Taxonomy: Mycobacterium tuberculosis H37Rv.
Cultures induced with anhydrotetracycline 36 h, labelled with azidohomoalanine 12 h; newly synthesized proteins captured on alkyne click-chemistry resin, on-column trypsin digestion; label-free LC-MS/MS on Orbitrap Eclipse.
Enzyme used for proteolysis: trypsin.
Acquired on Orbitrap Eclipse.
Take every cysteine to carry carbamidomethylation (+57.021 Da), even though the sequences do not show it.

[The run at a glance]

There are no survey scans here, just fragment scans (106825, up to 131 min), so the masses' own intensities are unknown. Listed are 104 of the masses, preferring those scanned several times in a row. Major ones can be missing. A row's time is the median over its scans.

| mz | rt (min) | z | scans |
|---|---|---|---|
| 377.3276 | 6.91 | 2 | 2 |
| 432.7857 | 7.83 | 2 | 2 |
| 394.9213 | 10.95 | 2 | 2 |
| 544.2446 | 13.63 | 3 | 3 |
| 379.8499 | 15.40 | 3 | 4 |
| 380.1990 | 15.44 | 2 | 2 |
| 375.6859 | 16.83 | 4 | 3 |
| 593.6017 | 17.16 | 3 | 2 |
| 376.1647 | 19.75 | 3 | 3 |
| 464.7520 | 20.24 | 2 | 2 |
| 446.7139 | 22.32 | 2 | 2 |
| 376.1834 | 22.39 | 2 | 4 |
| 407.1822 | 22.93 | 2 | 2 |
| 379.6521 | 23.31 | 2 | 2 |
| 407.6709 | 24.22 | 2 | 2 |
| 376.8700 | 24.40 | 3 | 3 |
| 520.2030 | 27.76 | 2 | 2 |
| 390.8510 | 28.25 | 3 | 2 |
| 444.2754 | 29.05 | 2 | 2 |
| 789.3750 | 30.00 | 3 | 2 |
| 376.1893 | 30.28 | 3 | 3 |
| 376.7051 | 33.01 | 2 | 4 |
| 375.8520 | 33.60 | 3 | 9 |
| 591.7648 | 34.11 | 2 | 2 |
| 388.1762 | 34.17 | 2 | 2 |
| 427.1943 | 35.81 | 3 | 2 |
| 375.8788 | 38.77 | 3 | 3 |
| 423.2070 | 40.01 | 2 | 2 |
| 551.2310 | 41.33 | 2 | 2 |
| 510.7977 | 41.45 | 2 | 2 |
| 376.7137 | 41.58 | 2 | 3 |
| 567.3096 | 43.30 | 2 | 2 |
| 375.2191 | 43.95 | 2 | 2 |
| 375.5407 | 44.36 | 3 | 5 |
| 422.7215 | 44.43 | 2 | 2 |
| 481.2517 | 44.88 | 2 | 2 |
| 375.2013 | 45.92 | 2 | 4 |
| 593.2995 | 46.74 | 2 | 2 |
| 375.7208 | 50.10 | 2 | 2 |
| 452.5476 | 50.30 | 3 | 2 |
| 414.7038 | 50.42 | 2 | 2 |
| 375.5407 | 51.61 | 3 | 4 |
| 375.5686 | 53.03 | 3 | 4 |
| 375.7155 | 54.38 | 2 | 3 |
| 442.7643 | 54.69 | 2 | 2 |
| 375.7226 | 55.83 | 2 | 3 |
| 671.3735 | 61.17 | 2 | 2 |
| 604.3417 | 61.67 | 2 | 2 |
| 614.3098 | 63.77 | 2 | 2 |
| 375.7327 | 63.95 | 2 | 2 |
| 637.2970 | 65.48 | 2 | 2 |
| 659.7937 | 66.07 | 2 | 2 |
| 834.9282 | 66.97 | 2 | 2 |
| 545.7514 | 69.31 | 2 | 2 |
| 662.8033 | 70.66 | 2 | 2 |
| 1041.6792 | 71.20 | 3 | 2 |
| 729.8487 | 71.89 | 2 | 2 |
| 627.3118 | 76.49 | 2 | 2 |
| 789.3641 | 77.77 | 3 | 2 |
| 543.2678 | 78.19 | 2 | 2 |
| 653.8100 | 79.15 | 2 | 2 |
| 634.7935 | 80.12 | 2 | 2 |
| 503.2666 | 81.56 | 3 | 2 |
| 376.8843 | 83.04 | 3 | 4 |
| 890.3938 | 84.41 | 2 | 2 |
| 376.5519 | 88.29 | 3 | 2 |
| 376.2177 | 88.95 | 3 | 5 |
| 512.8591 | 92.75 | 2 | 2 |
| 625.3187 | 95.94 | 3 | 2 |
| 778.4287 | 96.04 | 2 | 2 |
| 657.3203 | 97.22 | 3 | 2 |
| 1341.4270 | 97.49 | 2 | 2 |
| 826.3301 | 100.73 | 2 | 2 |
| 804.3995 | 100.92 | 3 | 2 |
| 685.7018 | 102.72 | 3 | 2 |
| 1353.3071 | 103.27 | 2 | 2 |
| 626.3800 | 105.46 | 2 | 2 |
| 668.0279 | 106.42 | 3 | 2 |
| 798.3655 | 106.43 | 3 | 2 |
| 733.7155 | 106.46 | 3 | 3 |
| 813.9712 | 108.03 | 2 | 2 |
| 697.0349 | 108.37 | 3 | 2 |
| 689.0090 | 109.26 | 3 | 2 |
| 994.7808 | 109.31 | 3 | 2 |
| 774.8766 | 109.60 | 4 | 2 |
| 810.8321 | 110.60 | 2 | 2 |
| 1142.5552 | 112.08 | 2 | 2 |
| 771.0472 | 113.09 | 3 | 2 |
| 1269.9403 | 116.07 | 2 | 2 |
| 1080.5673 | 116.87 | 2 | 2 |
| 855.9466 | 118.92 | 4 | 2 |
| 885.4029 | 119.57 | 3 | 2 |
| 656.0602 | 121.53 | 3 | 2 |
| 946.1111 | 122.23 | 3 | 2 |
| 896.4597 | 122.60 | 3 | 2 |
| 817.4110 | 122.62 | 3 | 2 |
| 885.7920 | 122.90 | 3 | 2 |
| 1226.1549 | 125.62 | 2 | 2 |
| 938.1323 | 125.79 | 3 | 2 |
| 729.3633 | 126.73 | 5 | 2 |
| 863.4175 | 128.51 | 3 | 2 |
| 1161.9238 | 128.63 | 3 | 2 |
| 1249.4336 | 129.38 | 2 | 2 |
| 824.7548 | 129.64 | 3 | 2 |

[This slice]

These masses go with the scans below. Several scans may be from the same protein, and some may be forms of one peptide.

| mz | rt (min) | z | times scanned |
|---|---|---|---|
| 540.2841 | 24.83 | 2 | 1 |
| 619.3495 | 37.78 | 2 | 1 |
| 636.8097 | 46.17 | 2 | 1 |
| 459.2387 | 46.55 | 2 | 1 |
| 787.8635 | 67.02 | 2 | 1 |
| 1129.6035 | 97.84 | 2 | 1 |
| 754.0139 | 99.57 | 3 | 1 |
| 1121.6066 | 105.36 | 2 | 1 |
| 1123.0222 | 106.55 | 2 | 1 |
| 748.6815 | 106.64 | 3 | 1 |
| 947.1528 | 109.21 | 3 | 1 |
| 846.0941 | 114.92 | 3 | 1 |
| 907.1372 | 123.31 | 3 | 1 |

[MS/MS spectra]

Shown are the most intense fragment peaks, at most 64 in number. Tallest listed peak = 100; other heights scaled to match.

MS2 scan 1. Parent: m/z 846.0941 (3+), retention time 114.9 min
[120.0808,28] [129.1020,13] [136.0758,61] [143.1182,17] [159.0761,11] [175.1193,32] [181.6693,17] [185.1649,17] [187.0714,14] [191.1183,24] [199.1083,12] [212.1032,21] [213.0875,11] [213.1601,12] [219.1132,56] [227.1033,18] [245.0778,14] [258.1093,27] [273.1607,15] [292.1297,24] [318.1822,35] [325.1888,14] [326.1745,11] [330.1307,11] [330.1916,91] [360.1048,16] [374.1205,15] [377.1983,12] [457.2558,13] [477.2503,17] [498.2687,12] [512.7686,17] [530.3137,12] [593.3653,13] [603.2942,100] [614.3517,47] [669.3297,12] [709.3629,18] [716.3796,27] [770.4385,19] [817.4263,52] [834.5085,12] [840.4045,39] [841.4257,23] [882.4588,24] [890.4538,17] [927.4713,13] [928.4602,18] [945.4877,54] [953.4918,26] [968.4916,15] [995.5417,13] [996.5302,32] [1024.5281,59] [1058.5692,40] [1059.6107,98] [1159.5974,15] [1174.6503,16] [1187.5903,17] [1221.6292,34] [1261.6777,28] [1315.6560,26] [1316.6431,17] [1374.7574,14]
Putative peptide: AGRPTPEMLAYQYLQTLPEMAR
Confidence in the match: secure, 99%
From: Uncharacterized protein Rv1488 (Rv1488, P9WPR9)
What each peak is: 136.0758 Imm-Y, 175.1193 y1+, 377.1983 y3+, 477.2503 b9++, 512.7686 b10++, 603.2942 y5+, 669.3297 PTPEML internal, 709.3629 b7+, 716.3796 y6+, 817.4263 y7+, 840.4045 b8+, 927.4713 y8-H2O+, 928.4602 y8-NH3+, 945.4877 y8+, 953.4918 b9+, 996.5302 a10+, 1024.5281 b10+, 1058.5692 y9+, 1159.5974 a11+, 1187.5903 b11+, 1221.6292 y10+, 1315.6560 b12+

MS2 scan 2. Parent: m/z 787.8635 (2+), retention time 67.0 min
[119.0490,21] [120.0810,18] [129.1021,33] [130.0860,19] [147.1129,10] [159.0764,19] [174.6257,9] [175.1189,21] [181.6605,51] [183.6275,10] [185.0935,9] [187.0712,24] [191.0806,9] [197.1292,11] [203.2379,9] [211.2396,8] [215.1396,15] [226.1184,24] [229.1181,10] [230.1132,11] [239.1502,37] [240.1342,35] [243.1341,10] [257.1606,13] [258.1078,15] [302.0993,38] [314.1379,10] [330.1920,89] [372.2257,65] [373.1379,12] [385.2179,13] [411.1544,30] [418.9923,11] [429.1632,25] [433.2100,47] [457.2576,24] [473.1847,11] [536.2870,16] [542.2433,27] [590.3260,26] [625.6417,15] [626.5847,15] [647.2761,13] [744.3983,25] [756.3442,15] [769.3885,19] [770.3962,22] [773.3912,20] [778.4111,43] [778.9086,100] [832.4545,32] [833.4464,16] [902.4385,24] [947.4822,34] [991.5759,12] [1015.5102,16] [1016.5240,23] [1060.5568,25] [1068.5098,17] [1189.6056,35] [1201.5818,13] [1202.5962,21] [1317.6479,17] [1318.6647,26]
Putative peptide: DADAGELESWQPQK at M+1
Confidence in the match: secure, 99%
From: Phosphoribosylglycinamide formyltransferase 2 (purT, P95197)
What each peak is: 129.1021 y1-H2O+, 130.0860 y1-NH3+, 147.1129 y1+, 159.0764 a2+, 187.0712 b2+, 257.1606 y2-H2O+, 302.0993 b3+, 372.2257 y3+, 373.1379 b4+, 773.3912 y6+, 902.4385 y7+, 1015.5102 y8+, 1201.5818 y10+

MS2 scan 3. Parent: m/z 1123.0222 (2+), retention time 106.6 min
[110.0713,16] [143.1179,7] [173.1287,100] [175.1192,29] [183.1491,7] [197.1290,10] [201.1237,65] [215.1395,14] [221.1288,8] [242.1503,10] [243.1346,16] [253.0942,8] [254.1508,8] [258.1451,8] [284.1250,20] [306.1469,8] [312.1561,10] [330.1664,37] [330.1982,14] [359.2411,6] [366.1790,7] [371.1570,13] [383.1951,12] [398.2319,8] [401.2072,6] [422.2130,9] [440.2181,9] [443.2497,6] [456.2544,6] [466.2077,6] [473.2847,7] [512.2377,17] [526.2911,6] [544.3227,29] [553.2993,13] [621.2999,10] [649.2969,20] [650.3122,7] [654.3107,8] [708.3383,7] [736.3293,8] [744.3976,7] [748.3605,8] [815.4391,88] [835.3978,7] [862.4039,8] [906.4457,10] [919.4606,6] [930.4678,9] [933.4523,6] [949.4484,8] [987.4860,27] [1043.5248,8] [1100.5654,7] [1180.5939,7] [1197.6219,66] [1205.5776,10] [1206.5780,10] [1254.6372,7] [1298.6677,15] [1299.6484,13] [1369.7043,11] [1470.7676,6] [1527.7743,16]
Putative peptide: TFGLETMCVGGGQGMAMVIER at M+1
Confidence in the match: uncertain, 45%
From: Probable beta-ketoacyl CoA thiolase FadA3 (fadA3, O53422), if the peptide is right
What each peak is: 175.1192 y1+, 221.1288 a2+, 306.1469 b3+, 906.4457 y8+, 1205.5776 y12+, 1206.5780 y12+ isotope

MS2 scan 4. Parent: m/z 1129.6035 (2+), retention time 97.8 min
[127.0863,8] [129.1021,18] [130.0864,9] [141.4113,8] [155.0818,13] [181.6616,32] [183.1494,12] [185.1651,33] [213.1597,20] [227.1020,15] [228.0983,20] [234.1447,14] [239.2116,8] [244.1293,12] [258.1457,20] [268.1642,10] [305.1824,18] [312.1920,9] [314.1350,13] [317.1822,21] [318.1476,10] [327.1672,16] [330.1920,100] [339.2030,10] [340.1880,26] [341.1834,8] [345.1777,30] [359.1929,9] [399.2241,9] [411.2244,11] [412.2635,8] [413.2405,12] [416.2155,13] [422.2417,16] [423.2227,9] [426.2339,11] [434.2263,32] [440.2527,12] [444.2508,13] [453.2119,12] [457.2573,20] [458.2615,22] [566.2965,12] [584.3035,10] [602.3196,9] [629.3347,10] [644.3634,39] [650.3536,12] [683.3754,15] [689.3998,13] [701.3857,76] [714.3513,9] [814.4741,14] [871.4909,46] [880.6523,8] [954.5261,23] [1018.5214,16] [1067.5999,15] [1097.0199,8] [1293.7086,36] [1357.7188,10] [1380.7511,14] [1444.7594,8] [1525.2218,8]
Putative peptide: IVSTGVSGLSPEIM(+15.99)GLGPIEASK
Confidence in the match: secure, 99%
From: Probable beta-ketoacyl CoA thiolase FadA3 (fadA3, O53422)
What each peak is: 129.1021 y1-H2O+, 130.0864 y1-NH3+, 185.1651 a2+, 213.1597 b2+, 234.1447 y2+, 244.1293 GVS internal, 258.1457 TGV internal, 268.1642 LGP internal, 305.1824 y3+, 314.1350 SPE internal, 318.1476 IM(+15.99)G internal, 340.1880 PEI internal, 345.1777 VSTG internal, 411.2244 PIEA internal, 416.2155 y4-H2O+, 434.2263 y4+, 440.2527 b5-H2O+, 458.2615 b5+, 644.3634 b7+, 683.3754 b8-H2O+, 701.3857 b8+, 714.3513 y14-NH3++, 814.4741 b9+, 871.4909 y9+, 954.5261 y10-CH4SO+, 1018.5214 y10+, 1293.7086 y13-CH4SO+, 1357.7188 y13+, 1444.7594 b15+

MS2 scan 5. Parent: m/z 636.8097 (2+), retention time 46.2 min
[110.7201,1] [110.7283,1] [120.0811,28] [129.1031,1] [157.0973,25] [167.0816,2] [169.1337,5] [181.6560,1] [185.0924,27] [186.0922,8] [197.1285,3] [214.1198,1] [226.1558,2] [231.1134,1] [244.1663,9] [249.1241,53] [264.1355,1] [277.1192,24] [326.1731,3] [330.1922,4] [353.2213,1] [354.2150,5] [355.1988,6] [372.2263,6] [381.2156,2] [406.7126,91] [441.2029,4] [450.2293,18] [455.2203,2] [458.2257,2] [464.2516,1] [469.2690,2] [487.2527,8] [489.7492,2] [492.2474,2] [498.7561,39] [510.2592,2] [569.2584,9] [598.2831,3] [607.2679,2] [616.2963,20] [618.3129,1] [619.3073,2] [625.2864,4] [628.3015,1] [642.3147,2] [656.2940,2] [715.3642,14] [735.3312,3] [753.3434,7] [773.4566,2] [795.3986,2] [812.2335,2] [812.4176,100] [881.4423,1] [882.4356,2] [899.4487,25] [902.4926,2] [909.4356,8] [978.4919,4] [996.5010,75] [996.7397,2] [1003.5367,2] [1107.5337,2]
Putative peptide: FEPSPVEDQPK
Confidence in the match: secure, 99%
From: Uncharacterized protein Rv1488 (Rv1488, P9WPR9)
What each peak is: 120.0811 Imm-F, 129.1031 y1-H2O+, 157.0973 PS-CO internal, 167.0816 PS-H2O internal, 169.1337 PV-CO internal, 185.0924 PS internal, 197.1285 PV internal, 226.1558 y2-H2O+, 244.1663 y2+, 249.1241 a2+, 277.1192 b2+, 326.1731 PVE internal, 354.2150 y3-H2O+, 355.1988 y3-NH3+, 372.2263 y3+, 381.2156 PSPV internal, 406.7126 y7++, 441.2029 PVED internal, 450.2293 y8++, 487.2527 y4+, 489.7492 y9-H2O++, 498.7561 y9++, 510.2592 PSPVE internal, 569.2584 PVEDQ internal, 598.2831 y5-H2O+, 616.2963 y5+, 625.2864 PSPVED internal, 628.3015 prec-NH3++, 715.3642 y6+, 795.3986 y7-NH3+, 812.4176 y7+, 881.4423 y8-H2O+, 899.4487 y8+, 978.4919 y9-H2O+, 996.5010 y9+, 1107.5337 y10-H2O+

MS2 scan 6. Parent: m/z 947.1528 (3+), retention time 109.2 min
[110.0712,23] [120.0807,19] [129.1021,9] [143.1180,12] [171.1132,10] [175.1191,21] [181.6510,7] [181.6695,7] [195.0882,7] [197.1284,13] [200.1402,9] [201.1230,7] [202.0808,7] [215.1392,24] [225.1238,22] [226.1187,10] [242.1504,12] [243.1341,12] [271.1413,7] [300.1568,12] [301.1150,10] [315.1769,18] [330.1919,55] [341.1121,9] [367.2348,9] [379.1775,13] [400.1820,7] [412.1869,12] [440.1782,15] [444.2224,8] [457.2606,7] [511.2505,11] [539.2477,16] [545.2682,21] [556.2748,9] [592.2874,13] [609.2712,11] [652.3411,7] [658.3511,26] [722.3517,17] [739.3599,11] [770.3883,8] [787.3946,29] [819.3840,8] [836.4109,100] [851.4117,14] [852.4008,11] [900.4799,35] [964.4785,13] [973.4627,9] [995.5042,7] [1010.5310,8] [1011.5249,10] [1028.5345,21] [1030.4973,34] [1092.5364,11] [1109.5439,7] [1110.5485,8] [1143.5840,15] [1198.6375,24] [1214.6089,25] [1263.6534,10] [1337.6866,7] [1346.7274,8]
Putative peptide: ELGIDEDKLNISGGAIALGHPFGMTGAR
Confidence in the match: probable, 90%
From: Probable beta-ketoacyl CoA thiolase FadA3 (fadA3, O53422)
What each peak is: 110.0712 Imm-H, 120.0807 Imm-F, 175.1191 y1+, 202.0808 SGG internal, 215.1392 a2+, 225.1238 b2-H2O+, 242.1504 GAI internal, 243.1341 b2+, 300.1568 b3+, 592.2874 y6+, 739.3599 y7+, 819.3840 y8-NH3+, 836.4109 y8+, 973.4627 y9+, 995.5042 b9-H2O+, 1030.4973 y10+, 1109.5439 b10-H2O+, 1110.5485 b10-NH3+, 1143.5840 y11+, 1214.6089 y12+

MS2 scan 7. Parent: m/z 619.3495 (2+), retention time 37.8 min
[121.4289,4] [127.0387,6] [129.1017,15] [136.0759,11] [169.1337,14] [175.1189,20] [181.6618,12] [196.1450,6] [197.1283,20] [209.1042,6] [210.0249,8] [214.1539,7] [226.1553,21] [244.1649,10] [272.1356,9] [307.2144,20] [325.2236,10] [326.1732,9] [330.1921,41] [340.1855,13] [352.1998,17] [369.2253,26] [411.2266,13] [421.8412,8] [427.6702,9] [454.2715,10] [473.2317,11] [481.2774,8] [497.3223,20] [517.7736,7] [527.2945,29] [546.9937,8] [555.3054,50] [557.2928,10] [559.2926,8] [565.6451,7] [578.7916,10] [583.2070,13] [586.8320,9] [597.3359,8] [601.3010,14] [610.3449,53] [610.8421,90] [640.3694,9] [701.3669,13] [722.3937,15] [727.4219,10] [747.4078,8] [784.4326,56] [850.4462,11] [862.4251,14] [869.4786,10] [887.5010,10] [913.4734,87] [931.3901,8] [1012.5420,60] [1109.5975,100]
Putative peptide: KPVEGSLGTPPR
Confidence in the match: secure, 99%
From: Uncharacterized protein Rv1488 (Rv1488, P9WPR9)
What each peak is: 169.1337 PV-CO internal, 175.1189 y1+, 197.1283 PV internal, 226.1553 b2+, 307.2144 b3-H2O+, 325.2236 b3+, 326.1732 PVE internal, 352.1998 y3-NH3+, 369.2253 y3+, 454.2715 b4+, 527.2945 y5+, 555.3054 y11++, 610.3449 prec-H2O++, 610.8421 prec-NH3++, 784.4326 y8+, 869.4786 b9+, 913.4734 y9+, 1012.5420 y10+, 1109.5975 y11+

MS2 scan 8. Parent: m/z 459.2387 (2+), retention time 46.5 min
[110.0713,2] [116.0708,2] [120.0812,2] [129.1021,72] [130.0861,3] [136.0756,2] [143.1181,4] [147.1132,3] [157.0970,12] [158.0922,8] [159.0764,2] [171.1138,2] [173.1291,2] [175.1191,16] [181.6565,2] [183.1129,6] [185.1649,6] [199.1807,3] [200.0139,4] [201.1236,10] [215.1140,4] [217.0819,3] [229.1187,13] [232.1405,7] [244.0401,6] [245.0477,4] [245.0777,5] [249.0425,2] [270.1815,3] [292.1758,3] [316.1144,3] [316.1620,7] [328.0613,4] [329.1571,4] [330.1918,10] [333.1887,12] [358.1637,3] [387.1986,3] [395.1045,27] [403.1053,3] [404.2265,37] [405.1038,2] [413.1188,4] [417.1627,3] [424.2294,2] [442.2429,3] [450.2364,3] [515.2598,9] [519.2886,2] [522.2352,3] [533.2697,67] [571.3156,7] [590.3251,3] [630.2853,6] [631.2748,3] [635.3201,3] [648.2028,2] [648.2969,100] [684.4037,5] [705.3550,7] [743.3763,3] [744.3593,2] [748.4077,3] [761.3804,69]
Putative peptide: GVLDEATGR
Confidence in the match: secure, 99%
From: Uncharacterized protein Rv1488 (Rv1488, P9WPR9)
What each peak is: 129.1021 a2+, 157.0970 b2+, 158.0922 y1-NH3+, 159.0764 TG internal, 175.1191 y1+, 201.1236 LD-CO internal, 215.1140 y2-NH3+, 217.0819 DE-CO internal, 229.1187 LD internal, 232.1405 y2+, 245.0777 DE internal, 270.1815 b3+, 316.1144 DEA internal, 316.1620 y3-NH3+, 333.1887 y3+, 358.1637 LDE internal, 387.1986 y4-NH3+, 404.2265 y4+, 417.1627 DEAT internal, 450.2364 prec-H2O++, 515.2598 y5-H2O+, 533.2697 y5+, 630.2853 y6-H2O+, 631.2748 y6-NH3+, 648.2969 y6+, 743.3763 y7-H2O+, 744.3593 y7-NH3+, 761.3804 y7+

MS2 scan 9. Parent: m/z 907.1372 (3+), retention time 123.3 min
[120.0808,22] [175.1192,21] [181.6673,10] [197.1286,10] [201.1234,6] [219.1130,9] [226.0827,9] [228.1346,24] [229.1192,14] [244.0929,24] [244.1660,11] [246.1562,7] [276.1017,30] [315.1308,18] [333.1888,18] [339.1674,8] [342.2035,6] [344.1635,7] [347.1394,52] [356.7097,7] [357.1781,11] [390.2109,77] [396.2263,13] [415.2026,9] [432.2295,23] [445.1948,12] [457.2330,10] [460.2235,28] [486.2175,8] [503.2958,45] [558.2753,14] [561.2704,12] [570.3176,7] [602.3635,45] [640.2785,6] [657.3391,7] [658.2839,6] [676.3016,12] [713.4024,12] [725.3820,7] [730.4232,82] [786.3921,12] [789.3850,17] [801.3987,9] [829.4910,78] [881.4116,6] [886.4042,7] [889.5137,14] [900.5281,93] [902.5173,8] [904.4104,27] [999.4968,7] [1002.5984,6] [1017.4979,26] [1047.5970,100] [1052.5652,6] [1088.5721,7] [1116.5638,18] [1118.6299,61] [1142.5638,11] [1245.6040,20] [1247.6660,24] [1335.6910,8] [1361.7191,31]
Putative peptide: AGM(+15.99)AITDIDLVEINEAFAVQVLGSAR
Confidence in the match: secure, 99%
From: Probable beta-ketoacyl CoA thiolase FadA3 (fadA3, O53422)
What each peak is: 120.0808 Imm-F, 175.1192 y1+, 201.1234 DI-CO internal, 219.1130 AF internal, 226.0827 NE-H2O internal, 228.1346 IN internal, 229.1192 DI internal, 244.0929 NE internal, 246.1562 y2+, 276.1017 b3+, 315.1308 NEA internal, 333.1888 y3+, 339.1674 EIN-H2O internal, 342.2035 IDL internal, 347.1394 b4+, 356.7097 y7-H2O++, 357.1781 EIN internal, 390.2109 y4+, 396.2263 b5-CH4SO+, 432.2295 a5+, 445.1948 TDID internal, 457.2330 DIDL internal, 460.2235 b5+, 486.2175 EINE internal, 503.2958 y5+, 561.2704 b6+, 602.3635 y6+, 658.2839 b7-H2O+, 676.3016 b7+, 713.4024 y7-NH3+, 725.3820 b8-CH4SO+, 730.4232 y7+, 789.3850 b8+, 829.4910 y8+, 886.4042 b9-H2O+, 900.5281 y9+, 904.4104 b9+, 1017.4979 b10+, 1047.5970 y10+, 1052.5652 b11-CH4SO+, 1088.5721 a11+, 1116.5638 b11+, 1118.6299 y11+, 1245.6040 b12+, 1247.6660 y12+, 1361.7191 y13+

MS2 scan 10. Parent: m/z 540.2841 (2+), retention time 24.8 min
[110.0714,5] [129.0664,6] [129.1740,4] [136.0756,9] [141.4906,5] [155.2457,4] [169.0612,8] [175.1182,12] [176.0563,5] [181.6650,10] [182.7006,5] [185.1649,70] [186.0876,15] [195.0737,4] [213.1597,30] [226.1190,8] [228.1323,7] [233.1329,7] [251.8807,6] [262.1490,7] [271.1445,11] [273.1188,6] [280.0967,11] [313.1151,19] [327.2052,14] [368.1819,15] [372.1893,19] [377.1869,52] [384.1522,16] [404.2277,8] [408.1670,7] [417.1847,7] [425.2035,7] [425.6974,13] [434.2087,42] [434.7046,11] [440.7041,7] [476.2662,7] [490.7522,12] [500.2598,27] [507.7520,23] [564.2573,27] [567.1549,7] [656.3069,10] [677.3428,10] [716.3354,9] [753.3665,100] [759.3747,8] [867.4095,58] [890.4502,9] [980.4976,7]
Putative peptide: VINPDHTAGR
Confidence in the match: secure, 99%
From: Phosphoribosylglycinamide formyltransferase 2 (purT, P95197)
What each peak is: 110.0714 Imm-H, 129.0664 AG internal, 175.1182 y1+, 185.1649 a2+, 213.1597 b2+, 271.1445 y5++, 327.2052 b3+, 368.1819 y7-H2O++, 377.1869 y7++, 404.2277 y4+, 425.2035 y8-H2O++, 425.6974 y8-NH3++, 434.2087 y8++, 490.7522 y9++, 656.3069 y6+, 753.3665 y7+, 759.3747 b7-H2O+, 867.4095 y8+, 980.4976 y9+

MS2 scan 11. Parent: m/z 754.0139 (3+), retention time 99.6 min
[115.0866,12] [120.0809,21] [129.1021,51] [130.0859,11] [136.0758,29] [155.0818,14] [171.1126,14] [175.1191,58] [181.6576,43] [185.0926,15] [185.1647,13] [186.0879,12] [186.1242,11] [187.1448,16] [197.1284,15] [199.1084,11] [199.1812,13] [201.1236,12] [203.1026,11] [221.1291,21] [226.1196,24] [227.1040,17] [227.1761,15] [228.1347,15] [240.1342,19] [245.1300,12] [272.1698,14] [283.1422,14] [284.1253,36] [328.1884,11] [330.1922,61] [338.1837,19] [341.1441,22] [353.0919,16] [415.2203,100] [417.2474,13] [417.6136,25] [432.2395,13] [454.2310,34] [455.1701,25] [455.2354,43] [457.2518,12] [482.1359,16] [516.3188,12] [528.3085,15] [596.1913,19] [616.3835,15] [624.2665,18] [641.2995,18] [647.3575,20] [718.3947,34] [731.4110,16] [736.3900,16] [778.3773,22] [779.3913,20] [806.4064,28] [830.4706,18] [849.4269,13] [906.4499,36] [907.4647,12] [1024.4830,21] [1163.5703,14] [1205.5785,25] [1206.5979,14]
Putative peptide: TFGLETM(+15.99)CVGGGQGMAMVIER
Confidence in the match: probable, 90%
From: Probable beta-ketoacyl CoA thiolase FadA3 (fadA3, O53422)
What each peak is: 120.0809 Imm-F, 175.1191 y1+, 221.1291 a2+, 417.2474 y3+, 516.3188 y4+, 647.3575 y5+, 718.3947 y6+, 849.4269 y7+, 906.4499 y8+, 1205.5785 y12+

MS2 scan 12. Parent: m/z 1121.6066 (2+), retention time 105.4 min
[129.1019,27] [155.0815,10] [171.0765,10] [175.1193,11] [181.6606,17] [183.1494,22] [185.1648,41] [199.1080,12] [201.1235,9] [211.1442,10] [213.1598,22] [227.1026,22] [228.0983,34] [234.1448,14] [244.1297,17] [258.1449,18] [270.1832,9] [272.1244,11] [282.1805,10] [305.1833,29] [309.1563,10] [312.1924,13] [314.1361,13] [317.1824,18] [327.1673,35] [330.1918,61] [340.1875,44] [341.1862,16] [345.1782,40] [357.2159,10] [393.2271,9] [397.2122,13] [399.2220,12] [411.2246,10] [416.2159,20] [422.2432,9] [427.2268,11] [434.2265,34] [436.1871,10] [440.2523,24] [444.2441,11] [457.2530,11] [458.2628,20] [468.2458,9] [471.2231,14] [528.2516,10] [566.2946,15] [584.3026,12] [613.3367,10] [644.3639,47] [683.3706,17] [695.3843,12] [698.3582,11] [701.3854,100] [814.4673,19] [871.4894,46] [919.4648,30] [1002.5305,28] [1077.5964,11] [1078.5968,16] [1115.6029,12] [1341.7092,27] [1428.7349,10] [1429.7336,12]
Relative to scan 4, this peptide measures about 15.99 Da lighter. Shared peaks include scan 4's b5+, b7+, b8+, b9+, y2+, y3+, y4+ and y9+. Moved by the same mass: that scan's b15+ to 1428.7349, y10+ to 1002.5305, y13+ to 1341.7092.
Putative peptide: IVSTGVSGLSPEIMGLGPIEASK
Confidence in the match: secure, 99%
From: Probable beta-ketoacyl CoA thiolase FadA3 (fadA3, O53422)
What each peak is: 129.1019 y1-H2O+, 155.0815 GP internal, 183.1494 PI-CO internal, 185.1648 a2+, 199.1080 PE-CO internal, 201.1235 LS internal, 211.1442 PI internal, 213.1598 b2+, 227.1026 PE internal, 234.1448 y2+, 244.1297 GVS internal, 258.1449 TGV internal, 282.1805 b3-H2O+, 305.1833 y3+, 314.1361 SPE internal, 340.1875 PEI internal, 345.1782 VSTG internal, 357.2159 VSGL internal, 411.2246 PIEA internal, 416.2159 y4-H2O+, 434.2265 y4+, 440.2523 b5-H2O+, 458.2628 b5+, 528.2516 PEIMG internal, 644.3639 b7+, 683.3706 b8-H2O+, 701.3854 b8+, 814.4673 b9+, 871.4894 y9+, 1002.5305 y10+, 1115.6029 y11+, 1341.7092 y13+, 1428.7349 b15+, 1429.7336 b15+ isotope

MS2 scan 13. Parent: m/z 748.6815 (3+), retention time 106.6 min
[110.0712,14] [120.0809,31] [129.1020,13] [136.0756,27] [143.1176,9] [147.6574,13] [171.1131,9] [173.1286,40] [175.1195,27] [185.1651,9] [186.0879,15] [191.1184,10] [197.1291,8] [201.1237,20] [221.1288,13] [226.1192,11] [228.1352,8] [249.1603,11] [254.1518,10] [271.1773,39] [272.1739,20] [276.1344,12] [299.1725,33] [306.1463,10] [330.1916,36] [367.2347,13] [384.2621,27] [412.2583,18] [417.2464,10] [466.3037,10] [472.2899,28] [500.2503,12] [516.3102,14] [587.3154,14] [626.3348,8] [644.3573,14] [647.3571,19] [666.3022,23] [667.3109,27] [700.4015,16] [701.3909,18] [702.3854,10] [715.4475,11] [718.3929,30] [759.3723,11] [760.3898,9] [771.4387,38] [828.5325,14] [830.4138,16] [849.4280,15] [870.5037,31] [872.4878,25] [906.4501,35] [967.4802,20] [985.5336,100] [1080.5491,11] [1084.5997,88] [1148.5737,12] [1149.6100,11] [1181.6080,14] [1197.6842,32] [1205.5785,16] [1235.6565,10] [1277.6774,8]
Compared with scan 11, this peptide measures about 16.00 Da lighter. The peaks in common include that scan's y1+, y3+, y4+, y5+, y6+, y7+, y8+ and y12+.
Putative peptide: TFGLETMCVGGGQGMAMVIER
Confidence in the match: secure, 99%
From: Probable beta-ketoacyl CoA thiolase FadA3 (fadA3, O53422)
What each peak is: 120.0809 Imm-F, 175.1195 y1+, 221.1288 a2+, 306.1463 b3+, 417.2464 y3+, 516.3102 y4+, 647.3571 y5+, 718.3929 y6+, 849.4280 y7+, 906.4501 y8+, 1148.5737 y11+, 1205.5785 y12+

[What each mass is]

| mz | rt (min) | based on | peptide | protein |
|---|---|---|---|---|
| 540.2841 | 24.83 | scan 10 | VINPDHTAGR | purT |
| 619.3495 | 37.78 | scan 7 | KPVEGSLGTPPR | Rv1488 |
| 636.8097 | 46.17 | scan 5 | FEPSPVEDQPK | Rv1488 |
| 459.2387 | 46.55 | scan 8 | GVLDEATGR | Rv1488 |
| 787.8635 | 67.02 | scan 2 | DADAGELESWQPQK at M+1 | purT |
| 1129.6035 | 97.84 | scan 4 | IVSTGVSGLSPEIM(+15.99)GLGPIEASK | fadA3 |
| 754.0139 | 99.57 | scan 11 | TFGLETM(+15.99)CVGGGQGMAMVIER | fadA3 |
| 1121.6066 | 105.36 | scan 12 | IVSTGVSGLSPEIMGLGPIEASK | fadA3 |
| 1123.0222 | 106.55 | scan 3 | TFGLETMCVGGGQGMAMVIER at M+1 (only a guess) | fadA3, if the peptide is right |
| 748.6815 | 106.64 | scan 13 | TFGLETMCVGGGQGMAMVIER | fadA3 |
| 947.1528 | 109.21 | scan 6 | ELGIDEDKLNISGGAIALGHPFGMTGAR | fadA3 |
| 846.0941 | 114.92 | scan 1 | AGRPTPEMLAYQYLQTLPEMAR | Rv1488 |
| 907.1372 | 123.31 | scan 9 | AGM(+15.99)AITDIDLVEINEAFAVQVLGSAR | fadA3 |

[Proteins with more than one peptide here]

- Scans 1, 5, 7 and 8: 4 peptides of Uncharacterized protein Rv1488 (Rv1488, P9WPR9). These scans cover residues 147-155, 266-287, 322-332 and 367-378 of its 381 residues.
- Scans 2 and 10: 2 peptides of Phosphoribosylglycinamide formyltransferase 2 (purT, P95197). These scans cover residues 250-263 and 349-358 of its 419 residues.
- Scans 4, 6, 9, 11, 12 and 13: 4 peptides of Probable beta-ketoacyl CoA thiolase FadA3 (fadA3, O53422). These scans cover residues 287-309, 315-368 and 383-403 of its 405 residues. Scan 3 may belong here too.